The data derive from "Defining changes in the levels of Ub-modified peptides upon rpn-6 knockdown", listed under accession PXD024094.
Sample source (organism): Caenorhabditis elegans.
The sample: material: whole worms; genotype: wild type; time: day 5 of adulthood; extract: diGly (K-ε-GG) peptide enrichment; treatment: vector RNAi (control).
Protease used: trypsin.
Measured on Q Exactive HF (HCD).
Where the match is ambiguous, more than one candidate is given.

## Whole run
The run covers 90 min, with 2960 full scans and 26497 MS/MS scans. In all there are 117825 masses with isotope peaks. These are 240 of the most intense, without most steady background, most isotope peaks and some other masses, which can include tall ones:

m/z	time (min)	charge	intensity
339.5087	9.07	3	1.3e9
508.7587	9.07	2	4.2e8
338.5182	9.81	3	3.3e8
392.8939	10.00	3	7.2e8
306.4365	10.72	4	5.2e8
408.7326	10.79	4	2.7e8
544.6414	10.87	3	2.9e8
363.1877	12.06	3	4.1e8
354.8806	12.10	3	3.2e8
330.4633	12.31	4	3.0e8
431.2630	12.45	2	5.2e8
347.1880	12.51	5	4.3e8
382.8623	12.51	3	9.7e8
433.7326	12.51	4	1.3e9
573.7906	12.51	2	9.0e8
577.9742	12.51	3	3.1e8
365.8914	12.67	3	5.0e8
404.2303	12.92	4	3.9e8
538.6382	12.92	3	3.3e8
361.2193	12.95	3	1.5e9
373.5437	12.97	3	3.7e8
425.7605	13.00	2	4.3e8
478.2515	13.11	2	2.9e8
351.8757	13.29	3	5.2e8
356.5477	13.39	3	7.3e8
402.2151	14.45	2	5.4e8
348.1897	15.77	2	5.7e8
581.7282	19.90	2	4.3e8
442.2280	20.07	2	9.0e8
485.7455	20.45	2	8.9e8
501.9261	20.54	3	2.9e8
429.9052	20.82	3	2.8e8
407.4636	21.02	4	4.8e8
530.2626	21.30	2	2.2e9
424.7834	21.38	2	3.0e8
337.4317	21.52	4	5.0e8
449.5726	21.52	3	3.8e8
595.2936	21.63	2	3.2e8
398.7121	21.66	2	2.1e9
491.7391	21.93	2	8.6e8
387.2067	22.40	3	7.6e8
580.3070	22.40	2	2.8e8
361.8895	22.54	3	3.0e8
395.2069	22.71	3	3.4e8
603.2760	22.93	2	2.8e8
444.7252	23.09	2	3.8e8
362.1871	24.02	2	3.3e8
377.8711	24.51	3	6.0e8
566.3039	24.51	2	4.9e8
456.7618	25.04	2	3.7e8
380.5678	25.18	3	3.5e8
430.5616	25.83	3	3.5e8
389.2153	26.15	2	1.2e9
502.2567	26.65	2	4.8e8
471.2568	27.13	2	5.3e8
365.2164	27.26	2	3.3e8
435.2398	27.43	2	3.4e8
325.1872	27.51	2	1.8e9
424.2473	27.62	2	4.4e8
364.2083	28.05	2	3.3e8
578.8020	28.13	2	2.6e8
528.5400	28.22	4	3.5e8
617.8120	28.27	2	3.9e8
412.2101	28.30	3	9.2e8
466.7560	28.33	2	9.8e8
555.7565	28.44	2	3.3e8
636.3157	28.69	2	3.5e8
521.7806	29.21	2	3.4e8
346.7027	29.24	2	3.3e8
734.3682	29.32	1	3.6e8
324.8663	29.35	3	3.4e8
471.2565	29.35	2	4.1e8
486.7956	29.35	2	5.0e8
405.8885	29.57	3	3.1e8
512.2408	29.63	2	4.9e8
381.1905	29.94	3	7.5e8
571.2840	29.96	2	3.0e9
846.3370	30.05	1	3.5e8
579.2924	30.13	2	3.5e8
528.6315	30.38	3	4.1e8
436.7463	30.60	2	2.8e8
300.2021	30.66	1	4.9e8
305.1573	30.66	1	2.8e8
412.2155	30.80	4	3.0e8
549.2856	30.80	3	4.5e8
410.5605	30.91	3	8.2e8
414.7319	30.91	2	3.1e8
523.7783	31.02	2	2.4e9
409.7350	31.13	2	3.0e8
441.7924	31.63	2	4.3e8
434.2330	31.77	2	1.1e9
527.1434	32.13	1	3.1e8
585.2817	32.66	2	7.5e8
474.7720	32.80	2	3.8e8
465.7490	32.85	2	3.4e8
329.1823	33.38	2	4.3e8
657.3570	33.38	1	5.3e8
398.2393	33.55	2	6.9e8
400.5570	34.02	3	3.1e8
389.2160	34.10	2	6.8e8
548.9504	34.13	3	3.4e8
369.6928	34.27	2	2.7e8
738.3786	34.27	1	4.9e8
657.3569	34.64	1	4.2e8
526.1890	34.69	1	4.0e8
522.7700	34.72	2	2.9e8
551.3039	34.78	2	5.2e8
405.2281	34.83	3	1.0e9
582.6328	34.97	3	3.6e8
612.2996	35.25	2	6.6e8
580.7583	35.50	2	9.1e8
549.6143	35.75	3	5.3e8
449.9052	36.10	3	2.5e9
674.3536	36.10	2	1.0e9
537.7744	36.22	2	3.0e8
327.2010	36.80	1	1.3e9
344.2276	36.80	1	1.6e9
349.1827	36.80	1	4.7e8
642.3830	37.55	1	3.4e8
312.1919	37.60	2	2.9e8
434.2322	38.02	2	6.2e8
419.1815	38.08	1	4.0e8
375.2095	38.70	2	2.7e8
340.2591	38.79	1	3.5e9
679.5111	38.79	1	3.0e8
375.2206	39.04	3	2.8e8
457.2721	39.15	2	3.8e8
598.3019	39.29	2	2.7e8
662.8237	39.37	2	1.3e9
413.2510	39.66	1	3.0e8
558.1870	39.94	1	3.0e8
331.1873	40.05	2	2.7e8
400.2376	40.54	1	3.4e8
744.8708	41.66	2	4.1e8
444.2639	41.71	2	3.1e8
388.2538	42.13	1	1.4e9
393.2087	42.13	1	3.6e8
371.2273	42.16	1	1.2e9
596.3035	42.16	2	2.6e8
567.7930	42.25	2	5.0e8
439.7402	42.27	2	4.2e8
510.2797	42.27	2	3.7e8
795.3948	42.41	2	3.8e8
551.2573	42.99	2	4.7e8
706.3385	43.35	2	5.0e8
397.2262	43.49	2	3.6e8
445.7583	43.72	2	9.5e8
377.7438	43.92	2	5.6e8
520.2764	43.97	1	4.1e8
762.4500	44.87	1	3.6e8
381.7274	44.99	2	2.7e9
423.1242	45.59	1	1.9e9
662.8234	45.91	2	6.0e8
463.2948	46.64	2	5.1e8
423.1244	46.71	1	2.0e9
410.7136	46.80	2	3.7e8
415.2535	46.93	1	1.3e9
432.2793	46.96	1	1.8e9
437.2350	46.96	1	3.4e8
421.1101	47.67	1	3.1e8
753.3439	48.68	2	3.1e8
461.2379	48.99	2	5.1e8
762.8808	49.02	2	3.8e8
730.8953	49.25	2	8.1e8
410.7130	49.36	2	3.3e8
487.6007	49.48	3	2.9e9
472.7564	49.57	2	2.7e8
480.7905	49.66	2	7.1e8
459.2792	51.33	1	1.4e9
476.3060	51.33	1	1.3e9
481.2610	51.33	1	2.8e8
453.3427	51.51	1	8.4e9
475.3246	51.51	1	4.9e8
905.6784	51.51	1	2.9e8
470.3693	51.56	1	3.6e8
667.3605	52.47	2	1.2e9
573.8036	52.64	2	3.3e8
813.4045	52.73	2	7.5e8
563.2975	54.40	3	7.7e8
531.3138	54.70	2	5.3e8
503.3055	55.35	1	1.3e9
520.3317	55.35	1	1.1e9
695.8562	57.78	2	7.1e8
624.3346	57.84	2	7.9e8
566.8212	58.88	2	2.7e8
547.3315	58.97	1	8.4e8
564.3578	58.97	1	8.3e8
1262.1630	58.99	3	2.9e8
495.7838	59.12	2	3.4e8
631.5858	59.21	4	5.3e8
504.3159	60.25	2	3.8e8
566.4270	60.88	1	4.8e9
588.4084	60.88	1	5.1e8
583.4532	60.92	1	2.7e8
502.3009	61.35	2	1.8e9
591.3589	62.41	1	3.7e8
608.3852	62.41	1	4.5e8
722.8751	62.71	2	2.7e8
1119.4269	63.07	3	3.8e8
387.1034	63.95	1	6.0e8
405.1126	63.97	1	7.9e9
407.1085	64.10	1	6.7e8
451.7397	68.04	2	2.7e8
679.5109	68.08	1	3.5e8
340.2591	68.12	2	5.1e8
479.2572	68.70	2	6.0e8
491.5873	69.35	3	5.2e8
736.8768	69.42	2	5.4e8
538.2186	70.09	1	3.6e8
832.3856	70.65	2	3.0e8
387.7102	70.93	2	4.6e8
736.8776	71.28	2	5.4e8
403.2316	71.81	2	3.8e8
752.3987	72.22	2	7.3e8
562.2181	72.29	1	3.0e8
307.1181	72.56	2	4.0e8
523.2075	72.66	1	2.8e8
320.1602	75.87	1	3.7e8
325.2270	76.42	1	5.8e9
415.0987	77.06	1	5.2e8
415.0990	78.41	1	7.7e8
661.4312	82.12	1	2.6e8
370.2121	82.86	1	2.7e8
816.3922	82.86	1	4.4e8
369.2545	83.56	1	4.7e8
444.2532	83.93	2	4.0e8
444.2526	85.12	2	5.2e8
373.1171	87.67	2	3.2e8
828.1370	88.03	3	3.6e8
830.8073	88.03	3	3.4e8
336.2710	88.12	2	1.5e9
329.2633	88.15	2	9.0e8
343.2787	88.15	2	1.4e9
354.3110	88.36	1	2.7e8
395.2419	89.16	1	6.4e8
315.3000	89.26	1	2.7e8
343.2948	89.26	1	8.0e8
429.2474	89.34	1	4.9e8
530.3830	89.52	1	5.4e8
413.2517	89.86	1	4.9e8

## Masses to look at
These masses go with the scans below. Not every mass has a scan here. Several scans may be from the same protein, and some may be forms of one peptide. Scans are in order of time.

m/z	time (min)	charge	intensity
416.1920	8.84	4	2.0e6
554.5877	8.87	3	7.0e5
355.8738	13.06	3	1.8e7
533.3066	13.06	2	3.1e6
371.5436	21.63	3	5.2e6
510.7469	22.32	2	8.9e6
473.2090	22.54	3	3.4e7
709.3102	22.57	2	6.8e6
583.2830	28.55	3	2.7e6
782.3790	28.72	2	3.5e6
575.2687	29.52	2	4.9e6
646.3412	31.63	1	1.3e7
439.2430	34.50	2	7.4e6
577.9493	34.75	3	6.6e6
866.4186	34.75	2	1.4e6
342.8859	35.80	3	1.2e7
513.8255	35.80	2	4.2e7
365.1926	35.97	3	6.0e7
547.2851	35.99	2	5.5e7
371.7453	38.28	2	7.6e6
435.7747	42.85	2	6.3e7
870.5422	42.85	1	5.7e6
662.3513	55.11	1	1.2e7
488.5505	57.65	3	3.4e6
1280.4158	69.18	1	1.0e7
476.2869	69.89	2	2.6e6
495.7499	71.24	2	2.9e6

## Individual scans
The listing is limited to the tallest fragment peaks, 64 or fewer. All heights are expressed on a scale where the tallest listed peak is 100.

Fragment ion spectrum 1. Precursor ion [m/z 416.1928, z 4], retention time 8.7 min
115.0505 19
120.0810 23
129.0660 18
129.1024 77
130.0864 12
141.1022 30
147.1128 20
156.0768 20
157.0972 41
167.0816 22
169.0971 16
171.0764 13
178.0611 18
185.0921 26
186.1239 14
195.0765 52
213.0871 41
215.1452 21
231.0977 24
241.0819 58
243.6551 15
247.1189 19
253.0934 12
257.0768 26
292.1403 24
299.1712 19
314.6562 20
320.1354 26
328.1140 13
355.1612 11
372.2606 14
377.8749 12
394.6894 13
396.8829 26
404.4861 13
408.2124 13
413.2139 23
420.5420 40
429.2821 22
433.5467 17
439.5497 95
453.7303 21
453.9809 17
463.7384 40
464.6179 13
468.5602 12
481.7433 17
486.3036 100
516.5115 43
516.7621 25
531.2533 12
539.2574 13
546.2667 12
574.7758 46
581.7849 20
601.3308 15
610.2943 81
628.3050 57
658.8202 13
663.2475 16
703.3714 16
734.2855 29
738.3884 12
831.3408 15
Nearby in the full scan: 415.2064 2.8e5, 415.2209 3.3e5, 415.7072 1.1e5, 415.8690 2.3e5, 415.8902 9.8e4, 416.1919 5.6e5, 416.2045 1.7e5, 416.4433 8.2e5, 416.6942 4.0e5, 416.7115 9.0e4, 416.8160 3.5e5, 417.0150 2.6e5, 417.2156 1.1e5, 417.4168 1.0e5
Fragment ions:
y1-18 129.1024
y1-17 130.0864
y1 147.1128
a2 231.0977
b2-18 241.0819
y3^2 243.6551
b3-18 328.1140
internal PAAD 355.1612
y6^2 413.2139
y11^3 439.5497
y12^3 468.5602
y7^2 481.7433
y3 486.3036
y8^2 539.2574
y9^2 574.7758
y4 601.3308
y10^2 610.2943
y11^2 658.8202
y5 738.3884
ID: EESPAADHSHDPK(gg)K, 99%
Protein: J domain-containing protein (dnj-14, E5QCE7)

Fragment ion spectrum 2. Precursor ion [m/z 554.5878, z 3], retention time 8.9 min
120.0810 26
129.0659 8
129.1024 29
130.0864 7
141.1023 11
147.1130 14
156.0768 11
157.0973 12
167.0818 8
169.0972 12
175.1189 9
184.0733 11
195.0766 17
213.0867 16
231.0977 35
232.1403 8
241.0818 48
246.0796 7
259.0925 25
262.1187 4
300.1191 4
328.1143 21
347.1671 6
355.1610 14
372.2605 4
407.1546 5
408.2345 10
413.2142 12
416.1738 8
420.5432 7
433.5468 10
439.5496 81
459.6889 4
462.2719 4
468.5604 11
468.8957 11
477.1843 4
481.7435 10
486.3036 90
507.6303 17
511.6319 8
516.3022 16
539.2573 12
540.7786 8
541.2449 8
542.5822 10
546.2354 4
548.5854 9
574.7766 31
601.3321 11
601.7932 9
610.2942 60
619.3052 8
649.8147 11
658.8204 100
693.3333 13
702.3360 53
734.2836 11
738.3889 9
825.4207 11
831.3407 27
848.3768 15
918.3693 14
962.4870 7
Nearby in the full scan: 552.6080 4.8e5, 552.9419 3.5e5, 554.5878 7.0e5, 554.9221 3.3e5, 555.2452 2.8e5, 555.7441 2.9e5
Same neutral mass as scan 1, at another charge and at about the same time. Shared peaks include scan 1's y6^2, y7^2, y8^2, y9^2, y10^2, y11^2, y11^3 and y12^3.
Fragment ions:
y1-18 129.1024
y1-17 130.0864
internal PA-28 141.1023
y1 147.1130
internal PA 169.0972
internal DP 213.0867
a2 231.0977
b2-18 241.0818
b2 259.0925
b3-18 328.1143
internal PAAD 355.1610
y6^2 413.2142
y11^3 439.5496
y12^3 468.5604
y12^3+i 468.8957
internal DHSH 477.1843
y7^2 481.7435
y3 486.3036
y8^2 539.2573
precursor-18^3 548.5854
y9^2 574.7766
y4 601.3321
y10^2 610.2942
y11-18^2 649.8147
y11^2 658.8204
y12-18^2 693.3333
y12^2 702.3360
y5 738.3889
y6 825.4207
y7 962.4870
ID: EESPAADHSHDPK(gg)K, 99%
Protein: J domain-containing protein (dnj-14, E5QCE7)

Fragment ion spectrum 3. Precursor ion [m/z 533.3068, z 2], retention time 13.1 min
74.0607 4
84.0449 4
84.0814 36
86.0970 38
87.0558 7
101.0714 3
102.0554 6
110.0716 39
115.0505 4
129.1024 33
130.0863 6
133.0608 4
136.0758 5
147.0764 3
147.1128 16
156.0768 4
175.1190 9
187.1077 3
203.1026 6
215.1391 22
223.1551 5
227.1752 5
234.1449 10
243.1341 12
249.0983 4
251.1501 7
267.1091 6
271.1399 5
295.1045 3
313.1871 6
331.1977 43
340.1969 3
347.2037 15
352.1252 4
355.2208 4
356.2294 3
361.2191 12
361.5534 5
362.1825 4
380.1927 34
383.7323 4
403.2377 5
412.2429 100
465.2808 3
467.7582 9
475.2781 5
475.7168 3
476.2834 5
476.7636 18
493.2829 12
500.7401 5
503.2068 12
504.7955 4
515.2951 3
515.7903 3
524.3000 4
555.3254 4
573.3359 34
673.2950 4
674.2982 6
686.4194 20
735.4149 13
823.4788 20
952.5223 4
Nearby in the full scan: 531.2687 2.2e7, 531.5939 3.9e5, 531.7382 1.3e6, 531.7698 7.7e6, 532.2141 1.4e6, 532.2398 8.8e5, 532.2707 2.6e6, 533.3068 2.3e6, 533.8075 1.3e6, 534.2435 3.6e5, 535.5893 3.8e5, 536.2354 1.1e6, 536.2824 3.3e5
Fragment ions:
immonium E-18 84.0449
immonium K-17 84.0814
immonium L/I 86.0970
immonium E 102.0554
immonium H 110.0716
y1-18 129.1024
y1-17 130.0863
y1 147.1128
a2 215.1391
internal HI-28 223.1551
y2 234.1449
b2 243.1341
internal EH-18 249.0983
internal HI 251.1501
internal EH 267.1091
y3-18 313.1871
y3 331.1977
internal K(gg)P 340.1969
internal IK(gg) 356.2294
b3-18 362.1825
b3 380.1927
y6-18^2 403.2377
y6^2 412.2429
y7-18^2 467.7582
y7^2 476.7636
precursor-18^2 524.3000
y4-18 555.3254
y4 573.3359
y5 686.4194
b5 735.4149
y6 823.4788
y7 952.5223
ID: IEHIK(gg)PSK, 99%
Protein: Large ribosomal subunit protein eL21 (rpl-21, P34334)

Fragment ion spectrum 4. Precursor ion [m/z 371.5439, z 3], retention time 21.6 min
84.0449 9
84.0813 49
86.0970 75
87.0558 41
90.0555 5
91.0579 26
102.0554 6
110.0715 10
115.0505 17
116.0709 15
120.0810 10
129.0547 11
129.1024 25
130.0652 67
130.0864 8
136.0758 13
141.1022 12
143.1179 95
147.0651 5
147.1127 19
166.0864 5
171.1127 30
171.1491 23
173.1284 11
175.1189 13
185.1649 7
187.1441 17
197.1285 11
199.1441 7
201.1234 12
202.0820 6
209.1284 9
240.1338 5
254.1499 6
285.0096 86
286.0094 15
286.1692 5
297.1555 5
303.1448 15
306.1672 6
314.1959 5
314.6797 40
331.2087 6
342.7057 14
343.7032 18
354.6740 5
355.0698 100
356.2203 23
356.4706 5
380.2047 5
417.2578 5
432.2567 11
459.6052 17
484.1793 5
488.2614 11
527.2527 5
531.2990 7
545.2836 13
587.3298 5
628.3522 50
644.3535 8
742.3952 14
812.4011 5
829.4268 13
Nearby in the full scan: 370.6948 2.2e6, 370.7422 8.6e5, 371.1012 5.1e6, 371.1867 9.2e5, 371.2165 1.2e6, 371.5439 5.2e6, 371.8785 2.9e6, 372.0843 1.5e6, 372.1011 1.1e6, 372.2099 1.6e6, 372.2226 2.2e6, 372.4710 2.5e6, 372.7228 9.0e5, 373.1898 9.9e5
Fragment ions:
immonium L/I 86.0970
immonium N 87.0558
a2 143.1179
b2 171.1127
y1 175.1189
y4-17^2 306.1672
y4^2 314.6797
y2 417.2578
y3 531.2990
y4 628.3522
y5 742.3952
y6-17 812.4011
y6 829.4268
ID: AVLSNPNK(gg)R, 99%
Protein: J domain-containing protein (dnj-14, E5QCE7)

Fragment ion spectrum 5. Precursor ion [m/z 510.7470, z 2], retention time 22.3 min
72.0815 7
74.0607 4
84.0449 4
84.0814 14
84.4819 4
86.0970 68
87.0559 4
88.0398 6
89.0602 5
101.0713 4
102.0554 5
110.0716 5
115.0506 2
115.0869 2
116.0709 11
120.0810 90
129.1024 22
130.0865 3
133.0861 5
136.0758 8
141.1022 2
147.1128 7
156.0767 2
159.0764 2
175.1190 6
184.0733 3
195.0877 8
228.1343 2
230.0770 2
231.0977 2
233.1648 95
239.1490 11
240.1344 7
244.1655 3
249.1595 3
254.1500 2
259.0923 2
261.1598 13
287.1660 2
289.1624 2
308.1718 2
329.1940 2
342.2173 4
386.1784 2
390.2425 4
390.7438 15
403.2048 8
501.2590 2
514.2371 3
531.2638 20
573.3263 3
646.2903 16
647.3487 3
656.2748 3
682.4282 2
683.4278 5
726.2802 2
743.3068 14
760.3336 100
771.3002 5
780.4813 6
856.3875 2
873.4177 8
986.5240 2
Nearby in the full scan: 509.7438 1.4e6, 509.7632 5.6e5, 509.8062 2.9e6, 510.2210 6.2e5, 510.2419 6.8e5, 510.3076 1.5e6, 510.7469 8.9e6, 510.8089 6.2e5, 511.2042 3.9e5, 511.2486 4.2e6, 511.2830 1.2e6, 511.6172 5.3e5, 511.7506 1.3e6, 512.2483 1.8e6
Fragment ions:
immonium Q-17 84.0449
immonium L/I 86.0970
immonium N 87.0559
immonium D 88.0398
immonium Q 101.0713
immonium F 120.0810
y1 175.1190
internal IN 228.1343
internal ND 230.0770
a2 233.1648
b2 261.1598
y2 289.1624
y3-17 386.1784
y3 403.2048
y4-17 514.2371
y4 531.2638
y5 646.2903
y6-17 743.3068
y6 760.3336
y7-17 856.3875
y7 873.4177
ID: FINDQNNR, 99%
Protein: Small ribosomal subunit protein eS28 (rps-28, Q95Y04)

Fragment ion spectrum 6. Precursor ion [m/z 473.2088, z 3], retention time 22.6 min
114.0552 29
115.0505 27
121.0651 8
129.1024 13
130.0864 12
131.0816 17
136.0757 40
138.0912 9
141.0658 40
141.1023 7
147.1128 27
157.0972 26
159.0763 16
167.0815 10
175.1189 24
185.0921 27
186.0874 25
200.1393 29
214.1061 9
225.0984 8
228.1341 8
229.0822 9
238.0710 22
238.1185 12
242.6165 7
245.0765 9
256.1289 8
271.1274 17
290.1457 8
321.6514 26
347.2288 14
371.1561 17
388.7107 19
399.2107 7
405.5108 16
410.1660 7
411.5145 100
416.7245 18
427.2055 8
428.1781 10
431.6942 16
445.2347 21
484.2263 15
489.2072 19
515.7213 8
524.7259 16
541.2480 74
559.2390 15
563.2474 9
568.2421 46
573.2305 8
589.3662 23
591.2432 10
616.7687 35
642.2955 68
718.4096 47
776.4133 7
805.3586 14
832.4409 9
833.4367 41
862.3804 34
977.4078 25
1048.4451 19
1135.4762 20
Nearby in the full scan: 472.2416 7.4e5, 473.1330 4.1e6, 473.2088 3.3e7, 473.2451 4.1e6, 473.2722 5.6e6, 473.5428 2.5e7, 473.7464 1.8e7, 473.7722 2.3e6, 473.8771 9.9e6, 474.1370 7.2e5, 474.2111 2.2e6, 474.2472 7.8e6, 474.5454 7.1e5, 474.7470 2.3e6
Fragment ions:
b2 115.0505
internal SA-28 131.0816
immonium Y 136.0757
internal SA-18 141.0658
internal PS-28 157.0972
internal SA 159.0763
internal PS-18 167.0815
y1 175.1189
internal PS 185.0921
b3 186.0874
y3^2 214.1061
internal APS-18 238.1185
y4^2 242.6165
internal APS 256.1289
y5^2 271.1274
y2 290.1457
y6^2 321.6514
internal PSAD 371.1561
y12^3 411.5145
y3 427.2055
internal PSADG 428.1781
y8^2 431.6942
y4 484.2263
y9^2 489.2072
y10-18^2 515.7213
y10^2 524.7259
y5 541.2480
y11-18^2 559.2390
y11^2 568.2421
internal PSADGY 591.2432
y12^2 616.7687
y6 642.2955
y7 805.3586
y8 862.3804
y9 977.4078
y10 1048.4451
y11 1135.4762
ID: GGAPSADGYTGGHDR, 99%
Protein: Uncharacterized protein C06E1.9 (C06E1.9, P34304)

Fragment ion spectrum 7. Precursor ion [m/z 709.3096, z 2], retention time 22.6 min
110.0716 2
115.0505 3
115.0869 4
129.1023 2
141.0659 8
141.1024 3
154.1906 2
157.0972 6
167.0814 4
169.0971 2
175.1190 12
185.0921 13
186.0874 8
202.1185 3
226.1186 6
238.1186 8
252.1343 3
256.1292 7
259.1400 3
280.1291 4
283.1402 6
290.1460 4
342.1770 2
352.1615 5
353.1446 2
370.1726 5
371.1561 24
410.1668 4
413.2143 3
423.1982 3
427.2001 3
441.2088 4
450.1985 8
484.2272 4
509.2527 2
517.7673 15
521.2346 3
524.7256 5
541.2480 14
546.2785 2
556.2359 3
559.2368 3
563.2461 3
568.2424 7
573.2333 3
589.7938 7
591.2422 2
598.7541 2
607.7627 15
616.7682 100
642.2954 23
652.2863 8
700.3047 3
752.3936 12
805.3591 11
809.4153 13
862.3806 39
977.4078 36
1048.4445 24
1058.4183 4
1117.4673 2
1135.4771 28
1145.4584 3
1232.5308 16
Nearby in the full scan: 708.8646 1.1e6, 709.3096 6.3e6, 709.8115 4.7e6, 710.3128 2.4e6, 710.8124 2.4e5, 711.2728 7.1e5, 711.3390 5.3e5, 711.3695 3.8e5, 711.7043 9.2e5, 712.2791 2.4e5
Same neutral mass as scan 6, at another charge and at about the same time. Recurring here: that scan's y7, y8, y9, y10, y10^2, y11, y11^2 and y12^2.
Fragment ions:
immonium H 110.0716
b2 115.0505
internal AP-28 141.1024
internal PS-28 157.0972
internal PS-18 167.0814
internal AP 169.0971
y1 175.1190
internal PS 185.0921
b3 186.0874
internal GAP 226.1186
internal APS-18 238.1186
internal APS 256.1292
b4 283.1402
y2 290.1460
a5 342.1770
b5-18 352.1615
b5 370.1726
internal PSAD 371.1561
a6 413.2143
b6-18 423.1982
b6 441.2088
y4 484.2272
y10^2 524.7256
y5 541.2480
b7 556.2359
y11-18^2 559.2368
y11^2 568.2424
internal PSADGY 591.2422
y12-18^2 607.7627
y12^2 616.7682
y6 642.2954
y13^2 652.2863
precursor-18^2 700.3047
y7 805.3591
y8 862.3806
y9 977.4078
y10 1048.4445
y11-18 1117.4673
y11 1135.4771
y12 1232.5308
ID: GGAPSADGYTGGHDR, 99%
Protein: Uncharacterized protein C06E1.9 (C06E1.9, P34304)

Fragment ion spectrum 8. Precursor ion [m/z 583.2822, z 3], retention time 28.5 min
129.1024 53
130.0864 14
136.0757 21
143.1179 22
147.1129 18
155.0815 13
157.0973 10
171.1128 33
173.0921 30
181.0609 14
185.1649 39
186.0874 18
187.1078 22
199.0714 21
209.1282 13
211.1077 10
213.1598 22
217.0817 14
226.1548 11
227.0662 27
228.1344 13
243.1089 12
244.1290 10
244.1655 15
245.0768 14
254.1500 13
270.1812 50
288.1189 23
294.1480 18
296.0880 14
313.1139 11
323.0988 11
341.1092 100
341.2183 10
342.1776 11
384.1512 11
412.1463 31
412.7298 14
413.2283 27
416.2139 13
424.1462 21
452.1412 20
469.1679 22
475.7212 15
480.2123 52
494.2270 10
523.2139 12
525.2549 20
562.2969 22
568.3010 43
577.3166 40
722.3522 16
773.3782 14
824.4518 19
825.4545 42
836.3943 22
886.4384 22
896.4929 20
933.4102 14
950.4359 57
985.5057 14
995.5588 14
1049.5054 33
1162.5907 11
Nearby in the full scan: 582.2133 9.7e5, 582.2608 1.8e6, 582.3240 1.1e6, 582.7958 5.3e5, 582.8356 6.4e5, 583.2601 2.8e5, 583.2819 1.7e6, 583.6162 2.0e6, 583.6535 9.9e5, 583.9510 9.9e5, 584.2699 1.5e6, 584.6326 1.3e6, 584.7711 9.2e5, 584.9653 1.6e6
Fragment ions:
y1-18 129.1024
y1-17 130.0864
y1 147.1129
a2 217.0817
b2-18 227.0662
internal AGV 228.1344
internal NAG 243.1089
b2 245.0768
internal GVI 270.1812
y2 294.1480
b3-18 341.1092
internal AGVI 341.2183
internal NAGV 342.1776
b4-18 412.1463
y4-64 416.2139
b5-18 469.1679
y7^2 475.7212
y4 480.2123
y8^2 525.2549
y5 722.3522
y6 836.3943
y7-64 886.4384
y7-17 933.4102
y7 950.4359
y8-64 985.5057
y8 1049.5054
y9 1162.5907
ID: EDNAGVIVNNK(gg)GEM(ox)K, 99%
Protein: Large ribosomal subunit protein uL14 (rpl-23, P48158)

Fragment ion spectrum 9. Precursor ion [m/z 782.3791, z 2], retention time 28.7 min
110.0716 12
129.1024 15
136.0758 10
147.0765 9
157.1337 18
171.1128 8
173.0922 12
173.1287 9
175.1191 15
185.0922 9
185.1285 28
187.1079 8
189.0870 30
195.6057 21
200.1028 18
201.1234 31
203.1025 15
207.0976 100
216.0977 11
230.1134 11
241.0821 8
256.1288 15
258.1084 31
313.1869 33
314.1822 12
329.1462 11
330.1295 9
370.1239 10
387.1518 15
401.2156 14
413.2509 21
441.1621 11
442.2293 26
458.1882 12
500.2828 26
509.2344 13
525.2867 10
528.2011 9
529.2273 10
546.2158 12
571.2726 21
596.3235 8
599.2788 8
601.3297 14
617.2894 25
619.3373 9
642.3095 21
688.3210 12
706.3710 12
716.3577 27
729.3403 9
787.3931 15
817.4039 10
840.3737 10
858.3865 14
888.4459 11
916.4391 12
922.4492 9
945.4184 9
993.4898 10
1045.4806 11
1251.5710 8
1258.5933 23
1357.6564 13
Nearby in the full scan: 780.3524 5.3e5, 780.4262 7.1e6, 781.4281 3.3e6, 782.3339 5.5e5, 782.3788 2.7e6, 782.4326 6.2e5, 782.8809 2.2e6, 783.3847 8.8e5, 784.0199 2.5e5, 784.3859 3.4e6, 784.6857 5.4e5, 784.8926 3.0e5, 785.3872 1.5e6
Fragment ions:
a2 157.1337
internal AV 171.1128
internal VT-28 173.1287
b2 185.1285
y2-18 189.0870
internal AQ 200.1028
internal VT 201.1234
y2 207.0976
internal QE-28 230.1134
internal QE 258.1084
b3 313.1869
internal K(gg)A 314.1822
internal AQE 329.1462
internal EEA 330.1295
internal QEE 387.1518
internal SK(gg)A 401.2156
internal K(gg)AV 413.2509
b4 442.2293
internal AQEE 458.1882
internal SK(gg)AV 500.2828
b5 571.2726
y5-18 601.3297
y11-18^2 617.2894
y5 619.3373
b6 642.3095
y6 706.3710
b7 729.3403
y7-18 817.4039
b8-18 840.3737
b8 858.3865
y8 922.4492
b9 945.4184
y9 993.4898
y11 1251.5710
b11 1258.5933
b12 1357.6564
ID: LAQEEASESK(gg)AVTS, 99%
Protein: Ankyrin repeat domain-containing protein (C18F10.7, Q18099)

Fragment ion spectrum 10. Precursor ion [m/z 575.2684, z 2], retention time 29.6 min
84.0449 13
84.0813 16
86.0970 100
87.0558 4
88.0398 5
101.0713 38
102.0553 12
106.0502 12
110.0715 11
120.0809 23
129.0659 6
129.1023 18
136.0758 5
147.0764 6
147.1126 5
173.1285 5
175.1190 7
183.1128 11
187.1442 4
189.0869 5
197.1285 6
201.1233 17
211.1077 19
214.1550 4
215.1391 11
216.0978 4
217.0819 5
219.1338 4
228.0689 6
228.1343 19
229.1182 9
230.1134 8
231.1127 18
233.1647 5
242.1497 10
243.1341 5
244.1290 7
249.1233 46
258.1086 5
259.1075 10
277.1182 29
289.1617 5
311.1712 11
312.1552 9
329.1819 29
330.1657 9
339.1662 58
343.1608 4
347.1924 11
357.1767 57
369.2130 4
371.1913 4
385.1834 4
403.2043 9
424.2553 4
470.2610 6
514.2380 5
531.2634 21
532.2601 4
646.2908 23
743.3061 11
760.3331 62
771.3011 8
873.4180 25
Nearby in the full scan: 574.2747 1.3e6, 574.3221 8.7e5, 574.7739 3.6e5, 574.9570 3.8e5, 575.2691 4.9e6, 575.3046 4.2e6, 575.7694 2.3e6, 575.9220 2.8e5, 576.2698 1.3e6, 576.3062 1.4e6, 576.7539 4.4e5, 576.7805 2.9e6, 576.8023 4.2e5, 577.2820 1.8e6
Against scan 5, the neutral mass is about 129.04 Da heavier. Recurring here: scan 5's y1, y2, y3, y4, y5, y6 and y7.
Fragment ions:
immonium E-18 84.0449
immonium L/I 86.0970
immonium N 87.0558
immonium D 88.0398
immonium Q 101.0713
a1 102.0553
immonium F 120.0809
y1 175.1190
internal IN 228.1343
a2 249.1233
b2-18 259.1075
b2 277.1182
y2 289.1617
internal IND 343.1608
y3 403.2043
y4-17 514.2380
y4 531.2634
y5 646.2908
y6-17 743.3061
y6 760.3331
y7 873.4180
ID: EFINDQNNR, 99%
Protein: Small ribosomal subunit protein eS28 (rps-28, Q95Y04)

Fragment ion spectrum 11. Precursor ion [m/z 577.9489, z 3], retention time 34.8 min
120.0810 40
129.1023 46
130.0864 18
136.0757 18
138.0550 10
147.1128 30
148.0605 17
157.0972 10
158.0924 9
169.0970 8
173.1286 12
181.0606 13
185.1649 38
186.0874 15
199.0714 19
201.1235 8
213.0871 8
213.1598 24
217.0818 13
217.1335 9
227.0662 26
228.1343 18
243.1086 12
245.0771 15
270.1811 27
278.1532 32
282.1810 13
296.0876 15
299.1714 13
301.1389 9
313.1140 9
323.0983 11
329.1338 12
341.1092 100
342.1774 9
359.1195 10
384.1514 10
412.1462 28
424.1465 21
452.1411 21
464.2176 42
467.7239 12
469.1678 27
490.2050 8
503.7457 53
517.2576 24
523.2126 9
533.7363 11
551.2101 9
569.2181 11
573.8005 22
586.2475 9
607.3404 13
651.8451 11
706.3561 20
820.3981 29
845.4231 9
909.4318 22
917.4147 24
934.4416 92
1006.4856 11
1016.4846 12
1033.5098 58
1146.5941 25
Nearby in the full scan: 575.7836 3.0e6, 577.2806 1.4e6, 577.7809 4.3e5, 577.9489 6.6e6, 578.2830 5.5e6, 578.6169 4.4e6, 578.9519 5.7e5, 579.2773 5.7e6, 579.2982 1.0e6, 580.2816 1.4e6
Against scan 8, this peptide measures about 16.00 Da lighter. Shared peaks include scan 8's b2 and y1. Shifted by that mass: scan 8's y2 to 278.1532, y4 to 464.2176, y5 to 706.3561, y6 to 820.3981, y7 to 934.4416.
Fragment ions:
y1-18 129.1023
y1-17 130.0864
y1 147.1128
internal GV 157.0972
internal NA-28 158.0924
internal VI-28 185.1649
internal NA 186.0874
internal VI 213.1598
a2 217.0818
b2-18 227.0662
internal AGV 228.1343
internal NAG 243.1086
b2 245.0771
internal GVI 270.1811
y2 278.1532
b3-18 341.1092
internal NAGV 342.1774
b3 359.1195
b4-18 412.1462
y4 464.2176
y7^2 467.7239
b5-18 469.1678
y8^2 517.2576
b6-17 569.2181
y9^2 573.8005
b6 586.2475
y11^2 651.8451
y5 706.3561
y6 820.3981
y7-17 917.4147
y7 934.4416
y8-17 1016.4846
y8 1033.5098
y9 1146.5941
ID: EDNAGVIVNNK(gg)GEMK, 99%
Protein: Large ribosomal subunit protein uL14 (rpl-23, P48158)

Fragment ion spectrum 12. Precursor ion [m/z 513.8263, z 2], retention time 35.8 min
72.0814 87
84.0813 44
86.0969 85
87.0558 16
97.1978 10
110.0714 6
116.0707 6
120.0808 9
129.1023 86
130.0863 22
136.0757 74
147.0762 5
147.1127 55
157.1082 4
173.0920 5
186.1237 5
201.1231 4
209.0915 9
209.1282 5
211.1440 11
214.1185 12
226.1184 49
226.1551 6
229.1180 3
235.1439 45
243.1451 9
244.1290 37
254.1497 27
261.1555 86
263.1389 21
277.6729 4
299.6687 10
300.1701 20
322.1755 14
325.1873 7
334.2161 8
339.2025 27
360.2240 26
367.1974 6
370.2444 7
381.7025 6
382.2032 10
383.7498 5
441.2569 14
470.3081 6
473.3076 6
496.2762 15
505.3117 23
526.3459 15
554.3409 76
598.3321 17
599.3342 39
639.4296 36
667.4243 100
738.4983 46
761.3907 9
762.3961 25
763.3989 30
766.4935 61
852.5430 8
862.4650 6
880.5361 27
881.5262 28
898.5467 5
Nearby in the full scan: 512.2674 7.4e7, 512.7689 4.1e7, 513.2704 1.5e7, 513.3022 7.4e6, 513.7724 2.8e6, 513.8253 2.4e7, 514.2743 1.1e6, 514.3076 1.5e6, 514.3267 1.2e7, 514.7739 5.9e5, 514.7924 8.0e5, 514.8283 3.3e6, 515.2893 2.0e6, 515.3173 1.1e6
Fragment ions:
immonium V 72.0814
immonium K-17 84.0813
immonium L/I 86.0969
immonium N 87.0558
y1-18 129.1023
y1-17 130.0863
y1 147.1127
internal VN-28 186.1237
internal VN 214.1185
y2-18 243.1451
y2-17 244.1290
y2 261.1555
b6^2 277.6729
b7^2 334.2161
y3 360.2240
b8^2 383.7498
b5 441.2569
y4 473.3076
precursor-17^2 505.3117
a6 526.3459
b6 554.3409
a7 639.4296
b7 667.4243
a8 738.4983
b8 766.4935
a9 852.5430
b9 880.5361
ID: RGAVGIIVNK, 99%
Protein: Large ribosomal subunit protein eL21 (rpl-21, P34334)

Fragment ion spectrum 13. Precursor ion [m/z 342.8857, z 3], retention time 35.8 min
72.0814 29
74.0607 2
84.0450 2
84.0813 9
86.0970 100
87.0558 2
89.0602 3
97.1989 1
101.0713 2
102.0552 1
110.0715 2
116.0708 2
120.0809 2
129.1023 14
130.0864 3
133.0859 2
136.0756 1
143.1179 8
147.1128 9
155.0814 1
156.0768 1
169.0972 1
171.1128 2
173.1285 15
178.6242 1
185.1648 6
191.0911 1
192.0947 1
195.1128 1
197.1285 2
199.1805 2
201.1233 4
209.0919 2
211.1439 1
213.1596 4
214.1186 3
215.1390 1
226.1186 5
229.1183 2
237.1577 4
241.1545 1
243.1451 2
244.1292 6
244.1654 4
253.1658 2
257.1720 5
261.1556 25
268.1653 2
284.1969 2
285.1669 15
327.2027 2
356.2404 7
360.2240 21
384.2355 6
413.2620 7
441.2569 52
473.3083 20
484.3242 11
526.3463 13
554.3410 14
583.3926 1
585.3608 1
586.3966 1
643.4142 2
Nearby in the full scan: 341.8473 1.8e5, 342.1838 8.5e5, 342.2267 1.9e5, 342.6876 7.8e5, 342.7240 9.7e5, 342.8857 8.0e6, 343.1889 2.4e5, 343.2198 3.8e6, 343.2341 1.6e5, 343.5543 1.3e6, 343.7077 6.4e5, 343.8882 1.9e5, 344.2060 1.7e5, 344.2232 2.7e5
Same neutral mass as scan 12, at another charge and at about the same time. The peaks in common include scan 12's b5, b6, y1, y2, y3 and y4.
Fragment ions:
immonium V 72.0814
y1^2 74.0607
immonium K-17 84.0813
immonium L/I 86.0970
immonium N 87.0558
y1-18 129.1023
y1-17 130.0864
internal AV-28 143.1179
y1 147.1128
internal AV 171.1128
internal IV-28 185.1648
internal IV 213.1596
internal VN 214.1186
y4^2 237.1577
y2-18 243.1451
y2-17 244.1292
a3 257.1720
y2 261.1556
internal GII 284.1969
b3 285.1669
internal IVN 327.2027
a4 356.2404
y3 360.2240
b4 384.2355
a5 413.2620
b5 441.2569
y4 473.3083
a6 526.3463
b6 554.3410
y5 586.3966
y6 643.4142
ID: RGAVGIIVNK, 99%
Protein: Large ribosomal subunit protein eL21 (rpl-21, P34334)

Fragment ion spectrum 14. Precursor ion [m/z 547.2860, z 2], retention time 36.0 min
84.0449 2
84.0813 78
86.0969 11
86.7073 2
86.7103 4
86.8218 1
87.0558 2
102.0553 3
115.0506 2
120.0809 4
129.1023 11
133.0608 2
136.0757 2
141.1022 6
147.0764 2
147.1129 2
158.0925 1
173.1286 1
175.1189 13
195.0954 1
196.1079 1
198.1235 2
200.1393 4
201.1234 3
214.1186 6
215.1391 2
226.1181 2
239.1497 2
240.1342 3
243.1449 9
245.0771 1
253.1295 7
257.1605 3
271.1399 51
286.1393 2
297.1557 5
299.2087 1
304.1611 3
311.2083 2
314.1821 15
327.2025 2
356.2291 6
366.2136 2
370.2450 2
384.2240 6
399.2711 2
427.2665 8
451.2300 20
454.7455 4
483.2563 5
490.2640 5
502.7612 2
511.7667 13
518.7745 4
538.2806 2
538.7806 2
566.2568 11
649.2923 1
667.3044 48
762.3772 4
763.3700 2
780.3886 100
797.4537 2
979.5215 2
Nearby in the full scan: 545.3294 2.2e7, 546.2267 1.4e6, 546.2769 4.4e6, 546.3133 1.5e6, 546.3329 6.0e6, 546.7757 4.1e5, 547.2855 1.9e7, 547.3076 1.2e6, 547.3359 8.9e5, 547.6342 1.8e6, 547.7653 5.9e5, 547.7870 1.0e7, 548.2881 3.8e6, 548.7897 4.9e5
Fragment ions:
immonium E-18 84.0449
immonium L/I 86.0969
immonium E 102.0553
immonium F 120.0809
y1-17 158.0925
y1 175.1189
internal LT 215.1391
b2-17 297.1557
y2 304.1611
b2 314.1821
internal K(gg)L 356.2291
a3 399.2711
b3 427.2665
y3 451.2300
y7-18^2 502.7612
y7^2 511.7667
precursor-18^2 538.2806
precursor-18^2+i 538.7806
y4 566.2568
y5-18 649.2923
y5 667.3044
y6-18 762.3772
y6 780.3886
ID: AK(gg)LTDFER, 99%
Protein: Large ribosomal subunit protein eL14 (rpl-14, Q9XVE9)

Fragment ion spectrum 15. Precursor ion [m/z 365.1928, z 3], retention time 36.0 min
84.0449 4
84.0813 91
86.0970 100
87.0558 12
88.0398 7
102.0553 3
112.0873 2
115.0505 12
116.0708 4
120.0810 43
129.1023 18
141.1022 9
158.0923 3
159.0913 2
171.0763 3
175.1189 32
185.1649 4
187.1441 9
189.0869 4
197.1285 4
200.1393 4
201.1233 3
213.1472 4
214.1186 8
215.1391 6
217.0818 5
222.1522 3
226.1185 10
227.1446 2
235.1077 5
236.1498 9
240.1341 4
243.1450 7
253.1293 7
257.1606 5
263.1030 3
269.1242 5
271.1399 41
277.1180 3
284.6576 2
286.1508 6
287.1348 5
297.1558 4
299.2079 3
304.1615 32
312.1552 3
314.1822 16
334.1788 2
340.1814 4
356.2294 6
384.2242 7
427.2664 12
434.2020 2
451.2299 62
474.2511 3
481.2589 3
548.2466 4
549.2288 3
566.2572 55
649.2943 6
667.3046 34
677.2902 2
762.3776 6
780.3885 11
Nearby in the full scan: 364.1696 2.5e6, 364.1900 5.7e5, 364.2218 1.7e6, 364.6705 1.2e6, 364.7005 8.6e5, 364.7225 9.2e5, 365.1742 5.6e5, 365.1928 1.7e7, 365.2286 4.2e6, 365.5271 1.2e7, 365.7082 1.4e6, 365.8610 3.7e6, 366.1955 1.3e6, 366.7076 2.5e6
Same neutral mass as scan 14, at another charge and at about the same time. Shared peaks include that scan's b2, b3, y1, y2, y3, y4, y5 and y6.
Fragment ions:
immonium E-18 84.0449
immonium L/I 86.0970
immonium D 88.0398
immonium E 102.0553
immonium R-17 112.0873
immonium F 120.0810
y1-17 158.0923
y1 175.1189
internal LT-28 187.1441
internal TD-28 189.0869
internal LT-18 197.1285
internal LT 215.1391
internal TD 217.0818
y3^2 226.1185
internal DF-28 235.1077
internal DF 263.1030
internal FE 277.1180
y2-18 286.1508
y2-17 287.1348
b2-17 297.1558
y2 304.1615
b2 314.1822
internal K(gg)L 356.2294
b3 427.2664
y3-17 434.2020
y3 451.2299
y4-18 548.2466
y4-17 549.2288
y4 566.2572
y5-18 649.2943
y5 667.3046
y6-18 762.3776
y6 780.3885
ID: AK(gg)LTDFER, 99%
Protein: Large ribosomal subunit protein eL14 (rpl-14, Q9XVE9)

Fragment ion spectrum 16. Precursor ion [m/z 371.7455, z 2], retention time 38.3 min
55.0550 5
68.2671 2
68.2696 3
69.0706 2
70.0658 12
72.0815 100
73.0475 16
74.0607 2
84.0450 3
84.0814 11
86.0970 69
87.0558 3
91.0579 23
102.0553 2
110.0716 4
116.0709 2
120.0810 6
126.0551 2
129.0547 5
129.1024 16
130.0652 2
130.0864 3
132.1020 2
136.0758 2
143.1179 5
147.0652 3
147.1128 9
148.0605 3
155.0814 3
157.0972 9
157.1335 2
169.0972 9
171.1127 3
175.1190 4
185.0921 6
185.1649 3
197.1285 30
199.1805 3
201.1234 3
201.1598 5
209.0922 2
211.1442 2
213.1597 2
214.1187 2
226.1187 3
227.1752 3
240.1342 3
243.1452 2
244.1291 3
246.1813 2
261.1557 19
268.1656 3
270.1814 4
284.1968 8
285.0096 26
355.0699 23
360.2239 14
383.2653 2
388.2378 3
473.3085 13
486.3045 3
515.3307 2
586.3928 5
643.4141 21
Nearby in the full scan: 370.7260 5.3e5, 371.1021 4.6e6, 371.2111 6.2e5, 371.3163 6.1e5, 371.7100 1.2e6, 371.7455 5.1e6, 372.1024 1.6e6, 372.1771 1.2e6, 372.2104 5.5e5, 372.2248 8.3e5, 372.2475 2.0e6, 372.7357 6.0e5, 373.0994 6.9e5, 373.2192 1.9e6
Compared with scan 13, the neutral mass is about 284.16 Da lighter. The peaks in common include that scan's y1, y2, y3, y4, y5 and y6. Moved by the same mass: scan 13's b5 to 157.0972 (b2 here), b6 to 270.1814 (b3 here).
Fragment ions:
immonium V 72.0815
immonium K-17 84.0814
immonium L/I 86.0970
immonium N 87.0558
a2 129.1024
y1-17 130.0864
internal GI-28 143.1179
y1 147.1128
b2 157.0972
internal GI 171.1127
internal IV-28 185.1649
internal II-28 199.1805
internal IV 213.1597
internal VN 214.1187
internal II 227.1752
y2-18 243.1452
y2-17 244.1291
y2 261.1557
b3 270.1814
internal GII 284.1968
y3 360.2239
b4 383.2653
y4 473.3085
y5 586.3928
y6 643.4141
ID: VGIIVNK, 99%
Protein: Large ribosomal subunit protein eL21 (rpl-21, P34334)

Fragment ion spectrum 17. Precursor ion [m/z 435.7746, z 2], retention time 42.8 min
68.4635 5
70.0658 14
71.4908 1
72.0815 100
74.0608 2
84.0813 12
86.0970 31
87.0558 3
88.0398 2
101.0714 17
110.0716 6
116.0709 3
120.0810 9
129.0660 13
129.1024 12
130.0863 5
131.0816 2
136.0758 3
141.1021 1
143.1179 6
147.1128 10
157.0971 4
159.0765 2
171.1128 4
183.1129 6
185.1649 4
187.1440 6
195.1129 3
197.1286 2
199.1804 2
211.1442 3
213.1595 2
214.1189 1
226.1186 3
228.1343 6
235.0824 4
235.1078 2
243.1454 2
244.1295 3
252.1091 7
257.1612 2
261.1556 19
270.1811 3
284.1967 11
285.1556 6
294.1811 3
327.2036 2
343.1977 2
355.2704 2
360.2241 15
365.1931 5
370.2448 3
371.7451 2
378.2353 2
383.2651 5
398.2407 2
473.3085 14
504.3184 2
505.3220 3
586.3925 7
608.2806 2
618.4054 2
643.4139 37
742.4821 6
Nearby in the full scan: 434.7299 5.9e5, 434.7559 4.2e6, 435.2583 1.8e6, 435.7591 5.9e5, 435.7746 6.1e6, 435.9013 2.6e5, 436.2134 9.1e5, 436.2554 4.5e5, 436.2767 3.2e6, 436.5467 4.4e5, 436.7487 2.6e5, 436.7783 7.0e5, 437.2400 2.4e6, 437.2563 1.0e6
Compared with scan 16, the neutral mass is about 128.06 Da heavier. The peaks in common include scan 16's y1, y2, y3, y4, y5 and y6. Moved by the same mass: that scan's b2 to 285.1556 (b4 here), b3 to 398.2407 (b5 here).
Fragment ions:
immonium V 72.0815
immonium K-17 84.0813
immonium L/I 86.0970
immonium N 87.0558
a2 101.0714
b2 129.0660
y1-18 129.1024
y1-17 130.0863
internal AV-28 143.1179
y1 147.1128
internal VG 157.0971
internal AV 171.1128
internal IV-28 185.1649
internal IV 213.1595
internal VN 214.1189
b3 228.1343
y2-18 243.1454
y2-17 244.1295
a4 257.1612
y2 261.1556
internal VGI 270.1811
internal GII 284.1967
b4 285.1556
internal IVN 327.2036
y3-17 343.1977
y3 360.2241
a5 370.2448
y7^2 371.7451
internal VGII 383.2651
b5 398.2407
y4 473.3085
y5 586.3925
y6 643.4139
y7 742.4821
ID: GAVGIIVNK, 99%
Protein: Large ribosomal subunit protein eL21 (rpl-21, P34334)

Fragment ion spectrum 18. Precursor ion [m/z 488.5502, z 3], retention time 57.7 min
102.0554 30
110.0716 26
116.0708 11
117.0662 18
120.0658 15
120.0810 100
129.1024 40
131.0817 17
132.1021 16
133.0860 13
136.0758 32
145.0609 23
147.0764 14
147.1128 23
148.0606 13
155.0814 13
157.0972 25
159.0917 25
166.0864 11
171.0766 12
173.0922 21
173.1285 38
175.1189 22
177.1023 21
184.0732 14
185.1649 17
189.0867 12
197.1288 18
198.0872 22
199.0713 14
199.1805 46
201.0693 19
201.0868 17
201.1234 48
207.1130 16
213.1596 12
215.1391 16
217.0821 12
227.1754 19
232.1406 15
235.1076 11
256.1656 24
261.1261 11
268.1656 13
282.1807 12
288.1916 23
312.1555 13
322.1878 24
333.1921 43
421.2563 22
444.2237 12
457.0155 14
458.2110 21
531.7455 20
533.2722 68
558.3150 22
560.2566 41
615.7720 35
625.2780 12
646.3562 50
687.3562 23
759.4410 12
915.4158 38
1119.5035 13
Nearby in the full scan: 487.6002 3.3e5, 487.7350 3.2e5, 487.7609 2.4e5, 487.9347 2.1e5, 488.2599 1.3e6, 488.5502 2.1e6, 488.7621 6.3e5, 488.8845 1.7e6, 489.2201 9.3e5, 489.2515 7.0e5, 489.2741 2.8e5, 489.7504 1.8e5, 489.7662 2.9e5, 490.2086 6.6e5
Fragment ions:
immonium E 102.0554
immonium H 110.0716
a2 117.0662
immonium F 120.0810
b2 145.0609
y1 175.1189
b3-18 198.0872
y2 322.1878
y3 421.2563
y6^2 458.2110
y7^2 531.7455
y4 558.3150
y8^2 560.2566
y9-18^2 615.7720
y5 687.3562
y6 915.4158
y8 1119.5035
ID: GSAEGFC(nem)EHVFR, 99%
Protein: Neuronal calcium sensor 2 (ncs-2, P36609)

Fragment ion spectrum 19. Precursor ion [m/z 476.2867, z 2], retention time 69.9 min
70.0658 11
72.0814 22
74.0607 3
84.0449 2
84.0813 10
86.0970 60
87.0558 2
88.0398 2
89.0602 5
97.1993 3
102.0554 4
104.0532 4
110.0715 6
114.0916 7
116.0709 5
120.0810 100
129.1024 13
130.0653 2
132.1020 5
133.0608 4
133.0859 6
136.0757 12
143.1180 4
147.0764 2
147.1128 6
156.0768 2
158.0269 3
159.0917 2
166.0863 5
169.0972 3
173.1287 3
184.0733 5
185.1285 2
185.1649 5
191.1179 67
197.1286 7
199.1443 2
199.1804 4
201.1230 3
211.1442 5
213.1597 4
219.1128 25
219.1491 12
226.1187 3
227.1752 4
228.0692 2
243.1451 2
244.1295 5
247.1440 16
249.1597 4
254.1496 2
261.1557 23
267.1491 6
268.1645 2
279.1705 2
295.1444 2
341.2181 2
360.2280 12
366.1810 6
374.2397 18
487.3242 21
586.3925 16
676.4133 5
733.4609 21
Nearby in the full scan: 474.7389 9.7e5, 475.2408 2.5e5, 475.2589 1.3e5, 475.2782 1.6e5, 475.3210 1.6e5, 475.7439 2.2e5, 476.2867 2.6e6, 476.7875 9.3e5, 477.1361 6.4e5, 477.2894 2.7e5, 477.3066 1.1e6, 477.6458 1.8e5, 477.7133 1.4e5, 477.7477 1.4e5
Fragment ions:
immonium V 72.0814
immonium K-17 84.0813
immonium L/I 86.0970
immonium N 87.0558
immonium F 120.0810
y1-18 129.1024
y1 147.1128
internal VI-28 185.1649
a2 191.1179
internal II-28 199.1804
internal VI 213.1597
b2 219.1128
internal FV-28 219.1491
internal II 227.1752
y2-18 243.1451
y2-17 244.1295
internal FV 247.1440
y2 261.1557
internal FF-28 267.1491
internal FF 295.1444
internal IIN 341.2181
internal FVI 360.2280
b3 366.1810
y3 374.2397
y4 487.3242
y5 586.3925
y6 733.4609
ID: AFFVIINK, 99%
Protein: glutathione transferase (gst-27, Q9NAB3)

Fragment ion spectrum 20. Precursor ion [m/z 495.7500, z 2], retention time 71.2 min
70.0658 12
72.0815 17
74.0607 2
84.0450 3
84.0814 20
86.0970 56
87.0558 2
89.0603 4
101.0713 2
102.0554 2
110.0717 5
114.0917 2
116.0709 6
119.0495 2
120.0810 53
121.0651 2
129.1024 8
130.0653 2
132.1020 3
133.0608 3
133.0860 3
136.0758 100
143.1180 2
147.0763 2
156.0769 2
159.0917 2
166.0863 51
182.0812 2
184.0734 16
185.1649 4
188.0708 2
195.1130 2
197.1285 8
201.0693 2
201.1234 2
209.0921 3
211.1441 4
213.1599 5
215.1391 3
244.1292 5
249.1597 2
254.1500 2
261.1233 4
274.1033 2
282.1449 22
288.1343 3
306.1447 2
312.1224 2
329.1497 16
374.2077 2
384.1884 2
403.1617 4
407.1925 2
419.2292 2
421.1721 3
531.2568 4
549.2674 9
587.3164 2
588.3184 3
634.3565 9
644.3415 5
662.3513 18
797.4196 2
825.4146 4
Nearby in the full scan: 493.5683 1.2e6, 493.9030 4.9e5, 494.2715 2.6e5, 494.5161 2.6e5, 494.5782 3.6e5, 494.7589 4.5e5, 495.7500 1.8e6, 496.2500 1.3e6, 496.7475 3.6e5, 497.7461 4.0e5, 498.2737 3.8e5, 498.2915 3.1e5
Fragment ions:
immonium T 74.0607
immonium K-17 84.0814
immonium L/I 86.0970
immonium F 120.0810
immonium Y 136.0758
y1 166.0863
b2 244.1292
internal DGT 274.1033
internal GTF-18 288.1343
internal GTF 306.1447
y2 329.1497
b4-18 384.1884
internal GTFI 419.2292
internal DGTF 421.1721
b5-18 531.2568
b5 549.2674
a6 634.3565
b6-18 644.3415
b6 662.3513
a7 797.4196
b7 825.4146
ID: KDGTFIYF, 95%
Protein: Large ribosomal subunit protein uL14 (rpl-23, P48158)

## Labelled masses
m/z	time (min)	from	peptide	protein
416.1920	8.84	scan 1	EESPAADHSHDPK(gg)K	dnj-14
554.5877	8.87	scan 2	EESPAADHSHDPK(gg)K	dnj-14
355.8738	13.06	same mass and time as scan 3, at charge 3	IEHIK(gg)PSK	rpl-21
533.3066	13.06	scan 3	IEHIK(gg)PSK	rpl-21
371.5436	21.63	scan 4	AVLSNPNK(gg)R	dnj-14
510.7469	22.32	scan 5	FINDQNNR	rps-28
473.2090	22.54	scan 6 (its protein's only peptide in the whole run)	GGAPSADGYTGGHDR	C06E1.9 (rests on one peptide)
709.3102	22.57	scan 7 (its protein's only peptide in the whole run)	GGAPSADGYTGGHDR	C06E1.9 (rests on one peptide)
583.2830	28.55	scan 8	EDNAGVIVNNK(gg)GEM(ox)K	rpl-23
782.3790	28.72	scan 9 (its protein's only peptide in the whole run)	LAQEEASESK(gg)AVTS	C18F10.7 (rests on one peptide)
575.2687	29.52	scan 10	EFINDQNNR	rps-28
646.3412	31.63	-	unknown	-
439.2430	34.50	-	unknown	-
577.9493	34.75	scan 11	EDNAGVIVNNK(gg)GEMK	rpl-23
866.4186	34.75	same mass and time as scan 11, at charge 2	EDNAGVIVNNK(gg)GEMK	rpl-23
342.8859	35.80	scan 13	RGAVGIIVNK	rpl-21
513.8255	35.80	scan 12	RGAVGIIVNK	rpl-21
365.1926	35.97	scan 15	AK(gg)LTDFER	rpl-14
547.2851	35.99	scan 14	AK(gg)LTDFER	rpl-14
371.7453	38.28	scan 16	VGIIVNK	rpl-21
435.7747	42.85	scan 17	GAVGIIVNK	rpl-21
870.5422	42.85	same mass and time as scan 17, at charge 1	GAVGIIVNK	rpl-21
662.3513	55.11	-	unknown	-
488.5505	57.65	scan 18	GSAEGFC(nem)EHVFR	ncs-2
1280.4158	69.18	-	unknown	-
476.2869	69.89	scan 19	AFFVIINK	gst-27
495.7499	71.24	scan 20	KDGTFIYF	rpl-23

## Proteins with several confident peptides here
- Scans 1, 2 and 4: 2 peptides of J domain-containing protein (dnj-14, E5QCE7). These scans cover residues 22-35 and 89-97 of its 217 residues.
- Scans 3, 12, 13, 16 and 17: 4 peptides of Large ribosomal subunit protein eL21 (rpl-21, P34334). These scans cover residues 69-78 and 93-100 of its 161 residues.
- Scans 5 and 10: 2 peptides of Small ribosomal subunit protein eS28 (rps-28, Q95Y04). These scans cover residues 28-36 of its 65 residues.
- Scans 8, 11 and 20: 2 peptides of Large ribosomal subunit protein uL14 (rpl-23, P48158). These scans cover residues 91-113 of its 140 residues.